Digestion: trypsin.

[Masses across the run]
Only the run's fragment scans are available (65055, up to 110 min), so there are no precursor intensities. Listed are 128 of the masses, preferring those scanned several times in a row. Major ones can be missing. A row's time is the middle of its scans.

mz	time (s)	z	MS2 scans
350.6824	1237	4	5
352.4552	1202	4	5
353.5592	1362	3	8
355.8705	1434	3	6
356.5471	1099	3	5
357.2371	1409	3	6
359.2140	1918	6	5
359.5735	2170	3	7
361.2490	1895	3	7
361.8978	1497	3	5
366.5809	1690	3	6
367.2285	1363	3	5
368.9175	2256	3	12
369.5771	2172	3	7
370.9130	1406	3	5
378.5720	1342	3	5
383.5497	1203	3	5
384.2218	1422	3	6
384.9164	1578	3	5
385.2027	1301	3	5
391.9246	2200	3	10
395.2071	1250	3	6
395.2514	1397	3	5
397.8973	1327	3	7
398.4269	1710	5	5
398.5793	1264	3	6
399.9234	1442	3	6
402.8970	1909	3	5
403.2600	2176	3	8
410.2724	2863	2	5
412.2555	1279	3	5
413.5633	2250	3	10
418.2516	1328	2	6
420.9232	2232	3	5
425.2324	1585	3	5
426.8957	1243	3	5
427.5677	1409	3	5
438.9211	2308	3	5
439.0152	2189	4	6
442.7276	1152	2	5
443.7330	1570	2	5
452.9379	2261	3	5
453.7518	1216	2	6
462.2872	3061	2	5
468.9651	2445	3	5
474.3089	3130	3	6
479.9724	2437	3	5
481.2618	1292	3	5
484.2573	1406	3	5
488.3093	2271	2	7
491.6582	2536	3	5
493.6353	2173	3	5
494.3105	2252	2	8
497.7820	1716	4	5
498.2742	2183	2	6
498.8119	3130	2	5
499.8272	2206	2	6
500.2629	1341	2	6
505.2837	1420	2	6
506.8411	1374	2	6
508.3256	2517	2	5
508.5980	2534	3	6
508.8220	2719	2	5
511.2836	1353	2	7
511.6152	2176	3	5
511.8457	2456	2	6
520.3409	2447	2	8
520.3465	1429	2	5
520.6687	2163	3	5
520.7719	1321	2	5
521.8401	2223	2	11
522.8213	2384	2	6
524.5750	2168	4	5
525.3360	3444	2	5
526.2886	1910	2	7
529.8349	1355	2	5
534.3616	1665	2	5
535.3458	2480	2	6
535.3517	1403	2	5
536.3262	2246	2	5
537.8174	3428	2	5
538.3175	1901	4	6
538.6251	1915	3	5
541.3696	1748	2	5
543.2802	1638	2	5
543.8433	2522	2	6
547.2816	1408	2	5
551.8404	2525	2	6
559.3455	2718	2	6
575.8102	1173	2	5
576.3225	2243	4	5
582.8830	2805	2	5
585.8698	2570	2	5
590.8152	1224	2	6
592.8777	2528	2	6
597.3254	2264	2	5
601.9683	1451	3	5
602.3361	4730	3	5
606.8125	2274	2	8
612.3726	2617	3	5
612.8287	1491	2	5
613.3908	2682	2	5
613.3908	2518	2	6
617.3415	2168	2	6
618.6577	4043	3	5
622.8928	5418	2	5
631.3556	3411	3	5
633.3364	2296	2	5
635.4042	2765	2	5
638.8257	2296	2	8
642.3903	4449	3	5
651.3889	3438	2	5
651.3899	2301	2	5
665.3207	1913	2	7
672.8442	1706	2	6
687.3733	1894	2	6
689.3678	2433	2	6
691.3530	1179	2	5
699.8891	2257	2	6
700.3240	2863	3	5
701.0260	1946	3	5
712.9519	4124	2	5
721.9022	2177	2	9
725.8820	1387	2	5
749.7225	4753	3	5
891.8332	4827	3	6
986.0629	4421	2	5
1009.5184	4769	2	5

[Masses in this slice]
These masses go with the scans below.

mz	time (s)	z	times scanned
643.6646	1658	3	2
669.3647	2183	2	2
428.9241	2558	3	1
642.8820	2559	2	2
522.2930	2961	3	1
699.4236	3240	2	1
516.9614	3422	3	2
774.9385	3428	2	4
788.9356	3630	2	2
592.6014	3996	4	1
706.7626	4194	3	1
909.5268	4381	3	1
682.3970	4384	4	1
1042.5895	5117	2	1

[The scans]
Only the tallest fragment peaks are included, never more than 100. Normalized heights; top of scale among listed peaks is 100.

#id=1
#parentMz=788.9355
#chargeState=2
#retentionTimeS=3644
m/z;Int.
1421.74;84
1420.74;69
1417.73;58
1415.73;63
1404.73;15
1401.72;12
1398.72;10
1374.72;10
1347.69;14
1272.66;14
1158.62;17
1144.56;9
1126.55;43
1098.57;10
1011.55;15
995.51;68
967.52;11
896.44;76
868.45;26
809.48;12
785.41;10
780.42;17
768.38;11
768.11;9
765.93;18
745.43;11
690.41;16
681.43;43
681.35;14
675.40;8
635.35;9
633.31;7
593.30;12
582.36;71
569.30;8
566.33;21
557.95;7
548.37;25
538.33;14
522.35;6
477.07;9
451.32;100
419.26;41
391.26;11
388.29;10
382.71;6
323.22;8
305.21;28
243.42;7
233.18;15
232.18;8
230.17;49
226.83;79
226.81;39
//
Assignments: 305.21: intact tag, 391.26: a_1, 419.26: b_1, 451.32: y_1, 538.33: a_2, 566.33: b_2, 582.36: y_2, 681.35: b_3, 681.43: y_3, 768.38: b_4, 780.42: p-NH3^2, 809.48: y_4, 868.45: a_5, 896.44: b_5, 967.52: a_6, 995.51: b_6, 1011.55: y_6, 1126.55: b_7, 1158.62: y_7
Call: (tmtpro)-NFS(fo)SQVMK(tmtpro) (fair, 75%); else (tmtpro)-NFSS(fo)QVMK(tmtpro) (speculative, 15%)
Positional isomers that this scan does not fully resolve.

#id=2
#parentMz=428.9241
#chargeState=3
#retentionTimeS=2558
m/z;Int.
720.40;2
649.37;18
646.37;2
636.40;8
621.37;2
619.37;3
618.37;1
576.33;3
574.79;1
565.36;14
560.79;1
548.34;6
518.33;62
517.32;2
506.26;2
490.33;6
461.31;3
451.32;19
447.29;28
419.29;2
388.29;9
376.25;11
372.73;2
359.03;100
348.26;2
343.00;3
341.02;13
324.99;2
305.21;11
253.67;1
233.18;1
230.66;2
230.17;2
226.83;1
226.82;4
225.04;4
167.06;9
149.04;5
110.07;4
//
Assignments: 305.21: intact tag, 348.26: a_1, 376.25: b_1, 419.29: a_2, 447.29: b_2, 451.32: y_1, 490.33: a_3, 518.33: b_3, 548.34: y_2-NH3, 565.36: y_2, 619.37: y_3-NH3, 621.37: a_4, 636.40: y_3, 649.37: b_4, 720.40: b_5
Call: (tmtpro)-AAAMANK(tmtpro) (firm, 99%)

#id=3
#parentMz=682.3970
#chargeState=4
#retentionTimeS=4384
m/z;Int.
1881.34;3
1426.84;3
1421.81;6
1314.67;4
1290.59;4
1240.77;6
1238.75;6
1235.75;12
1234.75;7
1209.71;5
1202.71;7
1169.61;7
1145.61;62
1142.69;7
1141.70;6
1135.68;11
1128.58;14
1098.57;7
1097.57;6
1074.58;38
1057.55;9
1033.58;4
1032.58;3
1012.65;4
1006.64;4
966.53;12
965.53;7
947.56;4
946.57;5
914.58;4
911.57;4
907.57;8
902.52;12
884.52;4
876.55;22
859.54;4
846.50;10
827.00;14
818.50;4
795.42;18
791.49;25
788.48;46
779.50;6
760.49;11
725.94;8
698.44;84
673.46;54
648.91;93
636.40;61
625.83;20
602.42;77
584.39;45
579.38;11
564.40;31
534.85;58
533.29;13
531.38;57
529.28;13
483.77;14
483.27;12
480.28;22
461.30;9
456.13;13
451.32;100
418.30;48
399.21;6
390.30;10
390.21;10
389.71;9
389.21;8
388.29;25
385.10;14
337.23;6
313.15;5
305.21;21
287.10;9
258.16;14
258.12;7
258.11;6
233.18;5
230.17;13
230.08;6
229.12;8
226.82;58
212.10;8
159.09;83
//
Assignments: 159.09: imm(W), 229.12: int(VE), 230.08: int(DN), 258.11: int(AAD), 258.12: int(AW), 287.10: int(DNG), 305.21: intact tag, 390.30: a_1, 418.30: b_1, 451.32: y_1, 531.38: b_2, 534.85: y_4^2, 579.38: y_2, 584.39: y_5^2, 602.42: b_3, 636.40: y_3, 648.91: y_6^2, 673.46: b_4, 698.44: y_7^2, 760.49: a_5, 788.48: b_5, 791.49: y_8^2, 827.00: y_9^2, 884.52: y_10^2, 902.52: b_6, 1057.55: b_8-NH3, 1074.58: b_8, 1128.58: b_9-NH3, 1145.61: b_9, 1314.67: b_10-NH3
Call: (tmtpro)-IIAADNGDAWVEVK(tmtpro)GQK(tmtpro) (firm, 99%)
Apparently also in the isolation window: (tmtpro)-IETM(ox)LGMAPNTLK(tmtpro) (3+), giving 564.40: y_2, 779.50: y_4, 795.42: b_4, 876.55: y_5, 965.53: b_6

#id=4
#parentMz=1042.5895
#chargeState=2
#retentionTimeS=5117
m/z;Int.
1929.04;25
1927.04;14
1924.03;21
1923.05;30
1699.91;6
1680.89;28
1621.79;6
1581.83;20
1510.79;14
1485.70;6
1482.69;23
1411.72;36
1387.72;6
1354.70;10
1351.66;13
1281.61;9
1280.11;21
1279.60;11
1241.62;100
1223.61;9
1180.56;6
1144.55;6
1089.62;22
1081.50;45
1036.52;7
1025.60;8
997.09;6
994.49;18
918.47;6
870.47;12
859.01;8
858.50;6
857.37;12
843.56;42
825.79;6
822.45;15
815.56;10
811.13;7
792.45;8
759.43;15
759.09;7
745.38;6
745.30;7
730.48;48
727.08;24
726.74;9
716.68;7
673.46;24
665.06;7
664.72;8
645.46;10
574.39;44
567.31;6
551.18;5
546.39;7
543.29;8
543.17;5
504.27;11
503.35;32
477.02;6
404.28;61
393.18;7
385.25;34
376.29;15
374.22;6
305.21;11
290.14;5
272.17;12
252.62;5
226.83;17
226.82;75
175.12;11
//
Assignments: 175.12: y_1, 272.17: y_2, 305.21: intact tag, 376.29: a_1, 385.25: y_3, 404.28: b_1, 503.35: b_2, 546.39: a_3, 574.39: b_3, 645.46: a_4, 673.46: b_4, 730.48: b_5, 815.56: a_6, 843.56: b_6, 918.47: y_8, 1144.55: y_10, 1223.61: y_11-H2O, 1241.62: y_11, 1354.70: y_12, 1411.72: y_13, 1510.79: y_14, 1581.83: y_15, 1680.89: y_16, 1699.91: b_14
Call: (tmtpro)-VVAVGLPPESMSLDIPR (firm, 99%)

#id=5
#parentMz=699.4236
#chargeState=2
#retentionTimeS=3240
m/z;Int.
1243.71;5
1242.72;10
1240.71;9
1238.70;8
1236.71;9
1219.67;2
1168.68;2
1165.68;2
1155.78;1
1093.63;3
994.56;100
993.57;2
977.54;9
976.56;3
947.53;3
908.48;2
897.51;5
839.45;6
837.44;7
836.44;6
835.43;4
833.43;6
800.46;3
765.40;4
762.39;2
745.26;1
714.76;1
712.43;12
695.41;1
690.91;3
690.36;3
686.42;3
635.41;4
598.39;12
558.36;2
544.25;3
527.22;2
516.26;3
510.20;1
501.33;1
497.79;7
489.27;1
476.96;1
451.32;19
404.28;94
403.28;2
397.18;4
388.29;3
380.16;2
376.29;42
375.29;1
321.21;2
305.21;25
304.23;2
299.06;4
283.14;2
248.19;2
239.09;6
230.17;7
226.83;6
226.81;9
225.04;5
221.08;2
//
Assignments: 283.14: int(PGQ), 305.21: intact tag, 376.29: a_1, 397.18: int(PGQN), 404.28: b_1, 451.32: y_1, 489.27: y_6-NH3^2, 497.79: y_6^2, 501.33: b_2, 544.25: int(PGQNF), 558.36: b_3, 598.39: y_2, 686.42: b_4, 690.91: p-NH3^2, 695.41: y_3-NH3, 712.43: y_3, 800.46: b_5, 897.51: y_5, 947.53: b_6, 977.54: y_6-NH3, 994.56: y_6
Call: (tmtpro)-VPGQNFK(tmtpro) (firm, 99%)

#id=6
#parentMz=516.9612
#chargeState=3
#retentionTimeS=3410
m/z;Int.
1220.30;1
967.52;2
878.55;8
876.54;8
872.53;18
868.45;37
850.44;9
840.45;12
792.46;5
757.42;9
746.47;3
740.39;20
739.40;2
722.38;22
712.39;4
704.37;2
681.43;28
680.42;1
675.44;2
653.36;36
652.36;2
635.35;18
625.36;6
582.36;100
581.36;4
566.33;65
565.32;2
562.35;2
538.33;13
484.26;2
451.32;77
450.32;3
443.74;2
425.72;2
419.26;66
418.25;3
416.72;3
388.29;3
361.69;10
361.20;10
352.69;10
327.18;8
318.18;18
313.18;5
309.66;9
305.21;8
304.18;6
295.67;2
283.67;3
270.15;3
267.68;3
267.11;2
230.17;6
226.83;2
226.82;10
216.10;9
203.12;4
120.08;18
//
Assignments: 120.08: imm(F), 216.10: int(SQ), 305.21: intact tag, 419.26: b_1, 451.32: y_1, 538.33: a_2, 566.33: b_2, 582.36: y_2, 625.36: a_3, 635.35: b_3-H2O, 653.36: b_3, 681.43: y_3, 712.39: a_4, 722.38: b_4-H2O, 740.39: b_4, 792.46: y_4-NH3, 840.45: a_5, 850.44: b_5-H2O, 868.45: b_5, 967.52: b_6
Call: (tmtpro)-NFSSQVMK(tmtpro) (firm, 99%)

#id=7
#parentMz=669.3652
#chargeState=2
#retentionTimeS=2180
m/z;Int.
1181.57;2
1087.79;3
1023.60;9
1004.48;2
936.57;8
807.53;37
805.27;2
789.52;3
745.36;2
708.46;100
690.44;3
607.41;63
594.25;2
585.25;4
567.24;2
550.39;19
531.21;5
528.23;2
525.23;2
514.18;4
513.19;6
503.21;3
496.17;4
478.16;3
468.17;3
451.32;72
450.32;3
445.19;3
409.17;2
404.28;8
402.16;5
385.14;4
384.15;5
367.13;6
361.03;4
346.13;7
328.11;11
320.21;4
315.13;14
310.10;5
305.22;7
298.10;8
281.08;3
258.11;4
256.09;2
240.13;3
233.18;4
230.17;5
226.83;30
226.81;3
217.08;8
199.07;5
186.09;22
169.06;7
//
Assignments: 169.06: b_2-NH3, 186.09: b_2, 199.07: int(ES-H2O), 217.08: int(ES), 258.11: int(QE), 298.10: b_3-NH3, 305.22: intact tag, 315.13: b_3, 328.11: int(ESE-H2O), 346.13: int(ESE), 384.15: b_4-H2O, 385.14: b_4-NH3, 402.16: b_4, 445.19: int(ESEV), 451.32: y_1, 513.19: b_5-H2O, 514.18: b_5-NH3, 531.21: b_5, 550.39: y_2, 607.41: y_3, 690.44: y_4-H2O, 708.46: y_4, 789.52: y_5-H2O, 807.53: y_5, 936.57: y_6, 1023.60: y_7
Call: GQESEVTGVK(tmtpro) (firm, 99%)

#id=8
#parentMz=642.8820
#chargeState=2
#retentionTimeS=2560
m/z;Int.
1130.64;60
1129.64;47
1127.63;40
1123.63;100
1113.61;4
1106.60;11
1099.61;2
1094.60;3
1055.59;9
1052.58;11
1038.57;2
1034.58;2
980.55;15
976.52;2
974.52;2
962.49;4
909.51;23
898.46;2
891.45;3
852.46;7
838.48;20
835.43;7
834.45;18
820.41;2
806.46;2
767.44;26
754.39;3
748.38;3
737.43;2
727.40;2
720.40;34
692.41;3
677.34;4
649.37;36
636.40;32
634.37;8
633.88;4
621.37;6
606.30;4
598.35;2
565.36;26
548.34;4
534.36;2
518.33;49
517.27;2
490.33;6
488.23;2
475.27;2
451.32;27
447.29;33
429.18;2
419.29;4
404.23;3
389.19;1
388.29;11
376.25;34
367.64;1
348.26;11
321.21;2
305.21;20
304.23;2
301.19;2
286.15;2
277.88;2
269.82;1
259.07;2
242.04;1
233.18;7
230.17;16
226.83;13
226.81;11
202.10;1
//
Same neutral mass as scan 2, in a different charge state and at about the same time. Recurring here: scan 2's b_1, b_2, b_3, b_4, b_5, y_1, y_2 and y_3.
Assignments: 305.21: intact tag, 348.26: a_1, 376.25: b_1, 419.29: a_2, 447.29: b_2, 451.32: y_1, 490.33: a_3, 518.33: b_3, 548.34: y_2-NH3, 565.36: y_2, 621.37: a_4, 633.88: p-H2O^2, 634.37: p-NH3^2, 636.40: y_3, 649.37: b_4, 692.41: a_5, 720.40: b_5, 767.44: y_4, 834.45: b_6, 838.48: y_5, 909.51: y_6
Call: (tmtpro)-AAAMANK(tmtpro) (firm, 99%)

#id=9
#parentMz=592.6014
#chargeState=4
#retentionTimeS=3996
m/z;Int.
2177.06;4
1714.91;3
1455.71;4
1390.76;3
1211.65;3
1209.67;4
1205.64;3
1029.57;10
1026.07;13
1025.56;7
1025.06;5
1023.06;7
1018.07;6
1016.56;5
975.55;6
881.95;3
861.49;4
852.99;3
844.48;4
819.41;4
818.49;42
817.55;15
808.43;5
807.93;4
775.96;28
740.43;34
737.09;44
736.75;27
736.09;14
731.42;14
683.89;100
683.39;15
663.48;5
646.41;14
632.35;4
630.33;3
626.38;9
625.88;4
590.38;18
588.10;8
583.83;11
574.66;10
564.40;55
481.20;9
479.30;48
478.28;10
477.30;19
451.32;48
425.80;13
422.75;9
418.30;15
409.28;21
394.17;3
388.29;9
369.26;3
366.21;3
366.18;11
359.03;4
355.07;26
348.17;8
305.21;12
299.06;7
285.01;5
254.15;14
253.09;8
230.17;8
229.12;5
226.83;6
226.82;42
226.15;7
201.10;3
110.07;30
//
Assignments: 305.21: intact tag, 366.21: y_6^2, 418.30: b_1, 422.75: y_7^2, 478.28: y_8-H2O^2, 574.66: y_12^3, 588.10: p-H2O^4, 632.35: y_5, 646.41: b_3, 731.42: y_6, 844.48: b_5-NH3, 852.99: y_12-NH3^2, 861.49: b_5, 975.55: y_14^2
Call: (tmtpro)-LLDQSTK(tmtpro)EIVETARR (good, 90%)

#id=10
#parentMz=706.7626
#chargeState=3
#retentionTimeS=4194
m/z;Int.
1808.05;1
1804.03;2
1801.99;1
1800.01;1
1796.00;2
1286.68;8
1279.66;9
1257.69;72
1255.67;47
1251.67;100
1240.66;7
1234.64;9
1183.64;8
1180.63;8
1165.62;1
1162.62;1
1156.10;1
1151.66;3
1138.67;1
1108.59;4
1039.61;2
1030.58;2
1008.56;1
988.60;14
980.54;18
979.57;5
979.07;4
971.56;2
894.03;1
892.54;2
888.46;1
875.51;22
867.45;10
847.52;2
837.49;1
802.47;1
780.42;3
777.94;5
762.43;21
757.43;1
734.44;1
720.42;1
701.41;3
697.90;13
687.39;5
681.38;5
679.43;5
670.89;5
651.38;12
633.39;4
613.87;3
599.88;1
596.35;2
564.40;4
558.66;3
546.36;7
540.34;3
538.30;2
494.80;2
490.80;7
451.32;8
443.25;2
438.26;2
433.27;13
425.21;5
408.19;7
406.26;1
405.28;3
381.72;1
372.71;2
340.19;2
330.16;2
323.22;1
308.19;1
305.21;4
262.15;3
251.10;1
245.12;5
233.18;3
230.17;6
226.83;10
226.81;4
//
Assignments: 305.21: intact tag, 438.26: y_5-NH3^2, 451.32: y_1, 490.80: b_3^2, 540.34: b_4^2, 564.40: y_2, 613.87: b_5^2, 670.89: b_6^2, 679.43: y_3, 720.42: b_7^2, 777.94: b_8^2, 875.51: y_5-NH3, 892.54: y_5, 1039.61: y_6, 1138.67: y_7
Call: (tmtpro)-K(tmtpro)QDVFNVDLK(tmtpro) (good, 90%)
Apparently also in the isolation window: (tmtpro)-QLSELIYSR (2+), giving 262.15: y_2, 425.21: y_3, 538.30: y_4, 546.36: b_2, 633.39: b_3, 651.38: y_5, 762.43: b_4, 780.42: y_6, 867.45: y_7, 980.54: y_8, 988.60: b_6, 1151.66: b_7

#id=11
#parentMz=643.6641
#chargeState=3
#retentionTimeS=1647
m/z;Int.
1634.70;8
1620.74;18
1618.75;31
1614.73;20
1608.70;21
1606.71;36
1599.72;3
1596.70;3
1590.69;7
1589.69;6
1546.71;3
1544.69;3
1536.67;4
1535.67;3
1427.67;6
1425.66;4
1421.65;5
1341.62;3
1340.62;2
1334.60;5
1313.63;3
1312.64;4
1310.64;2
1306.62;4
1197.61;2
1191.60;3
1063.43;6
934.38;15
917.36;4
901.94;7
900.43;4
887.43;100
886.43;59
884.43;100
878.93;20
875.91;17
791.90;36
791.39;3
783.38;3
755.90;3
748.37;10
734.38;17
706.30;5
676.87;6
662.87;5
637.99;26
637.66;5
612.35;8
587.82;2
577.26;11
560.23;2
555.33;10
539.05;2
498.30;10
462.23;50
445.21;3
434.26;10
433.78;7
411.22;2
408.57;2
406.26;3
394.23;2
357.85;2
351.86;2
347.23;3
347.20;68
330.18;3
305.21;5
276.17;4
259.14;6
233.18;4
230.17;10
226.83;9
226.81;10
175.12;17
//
Assignments: 175.12: y_1, 259.14: y_2-NH3, 276.17: y_2, 305.21: intact tag, 330.18: y_3-NH3, 347.20: y_3, 406.26: a_1, 433.78: b_2^2, 434.26: b_1, 445.21: y_4-NH3, 462.23: y_4, 498.30: b_3^2, 555.33: b_4^2, 560.23: y_5-NH3, 577.26: y_5, 612.35: b_5^2, 637.66: p-H2O^3, 637.99: p-NH3^3, 676.87: b_6^2, 706.30: y_6, 734.38: b_7^2, 748.37: y_10^2, 783.38: b_8-NH3^2, 791.90: b_8^2, 917.36: y_8-NH3, 934.38: y_8, 1063.43: y_9
Call: (tmtpro)-EK(tmtpro)ENNEDDATR (firm, 99%)

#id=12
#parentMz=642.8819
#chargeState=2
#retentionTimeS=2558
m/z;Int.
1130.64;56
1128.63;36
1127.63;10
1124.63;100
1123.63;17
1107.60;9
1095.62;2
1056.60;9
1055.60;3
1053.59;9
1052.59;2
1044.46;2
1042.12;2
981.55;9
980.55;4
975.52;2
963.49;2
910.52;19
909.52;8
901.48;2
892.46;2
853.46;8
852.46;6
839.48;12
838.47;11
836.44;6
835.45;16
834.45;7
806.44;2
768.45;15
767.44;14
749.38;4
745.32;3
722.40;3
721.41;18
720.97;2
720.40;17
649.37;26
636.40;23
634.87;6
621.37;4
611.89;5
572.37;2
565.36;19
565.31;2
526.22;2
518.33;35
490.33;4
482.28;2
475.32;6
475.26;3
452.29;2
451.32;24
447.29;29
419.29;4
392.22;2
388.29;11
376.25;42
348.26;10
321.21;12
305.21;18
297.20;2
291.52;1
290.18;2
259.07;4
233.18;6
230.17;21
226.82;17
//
Same precursor as scan 8 and at about the same time. Recurring here: that scan's b_5, b_6, y_1, y_2, y_3, y_4, y_5 and y_6.
Assignments: 305.21: intact tag, 348.26: a_1, 376.25: b_1, 419.29: a_2, 447.29: b_2, 451.32: y_1, 490.33: a_3, 518.33: b_3, 565.36: y_2, 621.37: a_4, 636.40: y_3, 649.37: b_4, 720.40: b_5, 767.44: y_4, 834.45: b_6, 838.47: y_5, 909.52: y_6
Call: (tmtpro)-AAAMANK(tmtpro) (firm, 99%)

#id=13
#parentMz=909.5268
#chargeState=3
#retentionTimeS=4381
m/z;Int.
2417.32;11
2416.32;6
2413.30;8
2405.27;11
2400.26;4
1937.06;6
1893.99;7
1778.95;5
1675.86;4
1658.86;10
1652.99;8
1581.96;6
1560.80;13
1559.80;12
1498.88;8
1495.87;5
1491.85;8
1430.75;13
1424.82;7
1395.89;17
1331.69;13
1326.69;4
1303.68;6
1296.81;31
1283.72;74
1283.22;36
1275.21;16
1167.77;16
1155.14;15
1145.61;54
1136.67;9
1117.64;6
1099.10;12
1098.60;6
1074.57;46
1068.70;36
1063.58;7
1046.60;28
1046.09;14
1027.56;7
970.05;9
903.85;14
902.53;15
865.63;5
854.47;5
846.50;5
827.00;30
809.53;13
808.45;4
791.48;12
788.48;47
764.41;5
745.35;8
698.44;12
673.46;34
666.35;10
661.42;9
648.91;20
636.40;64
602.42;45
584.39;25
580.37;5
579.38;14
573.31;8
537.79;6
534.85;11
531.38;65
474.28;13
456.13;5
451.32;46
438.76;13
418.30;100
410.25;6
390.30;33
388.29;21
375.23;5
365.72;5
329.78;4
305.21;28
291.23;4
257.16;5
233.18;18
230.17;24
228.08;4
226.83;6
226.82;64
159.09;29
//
The same neutral mass as scan 3, at another charge and at about the same time. Recurring here: that scan's y_2, y_3, y_4^2, y_5^2, y_6^2, y_7^2, y_8^2 and y_9^2.
Assignments: 159.09: imm(W), 305.21: intact tag, 390.30: a_1, 418.30: b_1, 451.32: y_1, 531.38: b_2, 534.85: y_4^2, 579.38: y_2, 584.39: y_5^2, 602.42: b_3, 636.40: y_3, 648.91: y_6^2, 661.42: int(EVK(tmtpro)), 673.46: b_4, 698.44: y_7^2, 788.48: b_5, 791.48: y_8^2, 827.00: y_9^2, 902.53: b_6, 903.85: p-NH3^3, 970.05: y_12^2, 1027.56: y_13^2, 1046.09: b_14^2, 1046.60: b_14^2 iso1, 1068.70: y_4, 1074.57: b_8, 1098.60: y_15^2, 1099.10: y_15^2 iso1, 1145.61: b_9, 1155.14: y_16^2, 1167.77: y_5, 1296.81: y_6, 1331.69: b_10, 1395.89: y_7, 1430.75: b_11, 1559.80: b_12, 1560.80: b_12 iso1, 1581.96: y_8, 1652.99: y_9, 1658.86: b_13
Call: (tmtpro)-IIAADNGDAWVEVK(tmtpro)GQK(tmtpro) (firm, 99%)

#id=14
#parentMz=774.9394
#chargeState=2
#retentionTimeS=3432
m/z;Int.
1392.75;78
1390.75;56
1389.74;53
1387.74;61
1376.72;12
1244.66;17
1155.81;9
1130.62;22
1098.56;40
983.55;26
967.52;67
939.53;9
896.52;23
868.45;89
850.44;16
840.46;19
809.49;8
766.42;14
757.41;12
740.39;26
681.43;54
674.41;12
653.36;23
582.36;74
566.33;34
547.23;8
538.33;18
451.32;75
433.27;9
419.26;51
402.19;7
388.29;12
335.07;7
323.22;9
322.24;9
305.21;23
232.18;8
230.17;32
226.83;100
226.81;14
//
The same neutral mass as scan 6, in a different charge state and at about the same time. Shared peaks include scan 6's b_2, b_3, b_4, b_5, b_6, y_1, y_2 and y_3.
Assignments: 305.21: intact tag, 419.26: b_1, 451.32: y_1, 538.33: a_2, 566.33: b_2, 582.36: y_2, 653.36: b_3, 681.43: y_3, 740.39: b_4, 766.42: p-NH3^2, 809.49: y_4, 840.46: a_5, 850.44: b_5-H2O, 868.45: b_5, 896.52: y_5, 967.52: b_6, 983.55: y_6, 1098.56: b_7, 1130.62: y_7
Call: (tmtpro)-NFSSQVMK(tmtpro) (firm, 99%)

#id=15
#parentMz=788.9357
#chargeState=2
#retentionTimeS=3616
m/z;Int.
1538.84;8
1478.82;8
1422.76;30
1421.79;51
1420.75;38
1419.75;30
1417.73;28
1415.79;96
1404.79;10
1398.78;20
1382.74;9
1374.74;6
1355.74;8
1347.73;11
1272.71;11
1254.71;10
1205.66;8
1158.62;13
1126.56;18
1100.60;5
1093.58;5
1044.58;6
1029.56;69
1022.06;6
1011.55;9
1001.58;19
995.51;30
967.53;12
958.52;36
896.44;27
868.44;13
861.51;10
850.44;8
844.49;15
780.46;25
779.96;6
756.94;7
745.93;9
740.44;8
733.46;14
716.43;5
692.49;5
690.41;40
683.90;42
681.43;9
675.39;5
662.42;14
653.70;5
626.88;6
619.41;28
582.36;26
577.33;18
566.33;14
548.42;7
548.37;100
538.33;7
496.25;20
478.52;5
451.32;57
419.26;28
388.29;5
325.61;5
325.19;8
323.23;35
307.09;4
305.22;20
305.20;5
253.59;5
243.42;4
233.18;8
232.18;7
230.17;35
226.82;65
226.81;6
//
Assignments: 305.22: intact tag, 419.26: b_1, 451.32: y_1, 538.33: a_2, 566.33: b_2, 582.36: y_2, 681.43: y_3, 868.44: a_5, 896.44: b_5, 995.51: b_6, 1011.55: y_6, 1126.56: b_7, 1158.62: y_7
Call: (tmtpro)-NFSS(fo)QVMK(tmtpro) (tentative, 45%); else (tmtpro)-NFS(fo)SQVMK(tmtpro) (tentative, 40%)
Positional isomers that this scan does not fully resolve.

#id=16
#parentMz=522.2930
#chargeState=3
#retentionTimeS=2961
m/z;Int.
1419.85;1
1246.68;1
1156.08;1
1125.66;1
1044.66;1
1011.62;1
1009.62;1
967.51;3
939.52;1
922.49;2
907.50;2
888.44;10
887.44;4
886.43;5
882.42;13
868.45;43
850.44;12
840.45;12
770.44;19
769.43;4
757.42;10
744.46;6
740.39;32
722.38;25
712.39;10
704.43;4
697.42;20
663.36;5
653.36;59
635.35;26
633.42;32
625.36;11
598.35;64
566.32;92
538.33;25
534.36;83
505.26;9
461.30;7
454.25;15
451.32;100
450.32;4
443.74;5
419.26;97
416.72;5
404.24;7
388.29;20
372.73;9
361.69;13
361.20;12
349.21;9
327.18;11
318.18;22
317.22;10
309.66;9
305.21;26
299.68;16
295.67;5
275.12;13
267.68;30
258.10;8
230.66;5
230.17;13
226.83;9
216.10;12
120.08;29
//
Relative to scan 14, the neutral mass is about 15.99 Da heavier. The peaks in common include scan 14's b_1, b_2, b_3, b_4, b_5, b_6 and y_1. Shifted by that mass: scan 14's y_2 to 598.35, y_3 to 697.42.
Assignments: 120.08: imm(F), 216.10: int(SQ), 267.68: y_2-CH4SO^2, 299.68: y_2^2, 305.21: intact tag, 317.22: y_3-CH4SO^2, 349.21: y_3^2, 419.26: b_1, 451.32: y_1, 534.36: y_2-CH4SO, 538.33: a_2, 566.32: b_2, 598.35: y_2, 625.36: a_3, 633.42: y_3-CH4SO, 635.35: b_3-H2O, 653.36: b_3, 697.42: y_3, 712.39: a_4, 722.38: b_4-H2O, 740.39: b_4, 840.45: a_5, 850.44: b_5-H2O, 868.45: b_5, 939.52: a_6, 967.51: b_6
Call: (tmtpro)-NFSSQVM(ox)K(tmtpro) (firm, 99%)

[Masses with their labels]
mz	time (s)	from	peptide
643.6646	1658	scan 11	(tmtpro)-EK(tmtpro)ENNEDDATR
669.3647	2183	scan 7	GQESEVTGVK(tmtpro)
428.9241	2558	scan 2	(tmtpro)-AAAMANK(tmtpro)
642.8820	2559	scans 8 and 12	(tmtpro)-AAAMANK(tmtpro)
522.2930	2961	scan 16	(tmtpro)-NFSSQVM(ox)K(tmtpro)
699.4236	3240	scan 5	(tmtpro)-VPGQNFK(tmtpro)
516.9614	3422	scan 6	(tmtpro)-NFSSQVMK(tmtpro)
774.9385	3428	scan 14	(tmtpro)-NFSSQVMK(tmtpro)
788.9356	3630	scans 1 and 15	(tmtpro)-NFS(fo)SQVMK(tmtpro) (site uncertain)
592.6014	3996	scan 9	(tmtpro)-LLDQSTK(tmtpro)EIVETARR
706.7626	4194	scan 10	(tmtpro)-K(tmtpro)QDVFNVDLK(tmtpro)
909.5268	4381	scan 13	(tmtpro)-IIAADNGDAWVEVK(tmtpro)GQK(tmtpro)
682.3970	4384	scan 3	(tmtpro)-IIAADNGDAWVEVK(tmtpro)GQK(tmtpro)
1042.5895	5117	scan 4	(tmtpro)-VVAVGLPPESMSLDIPR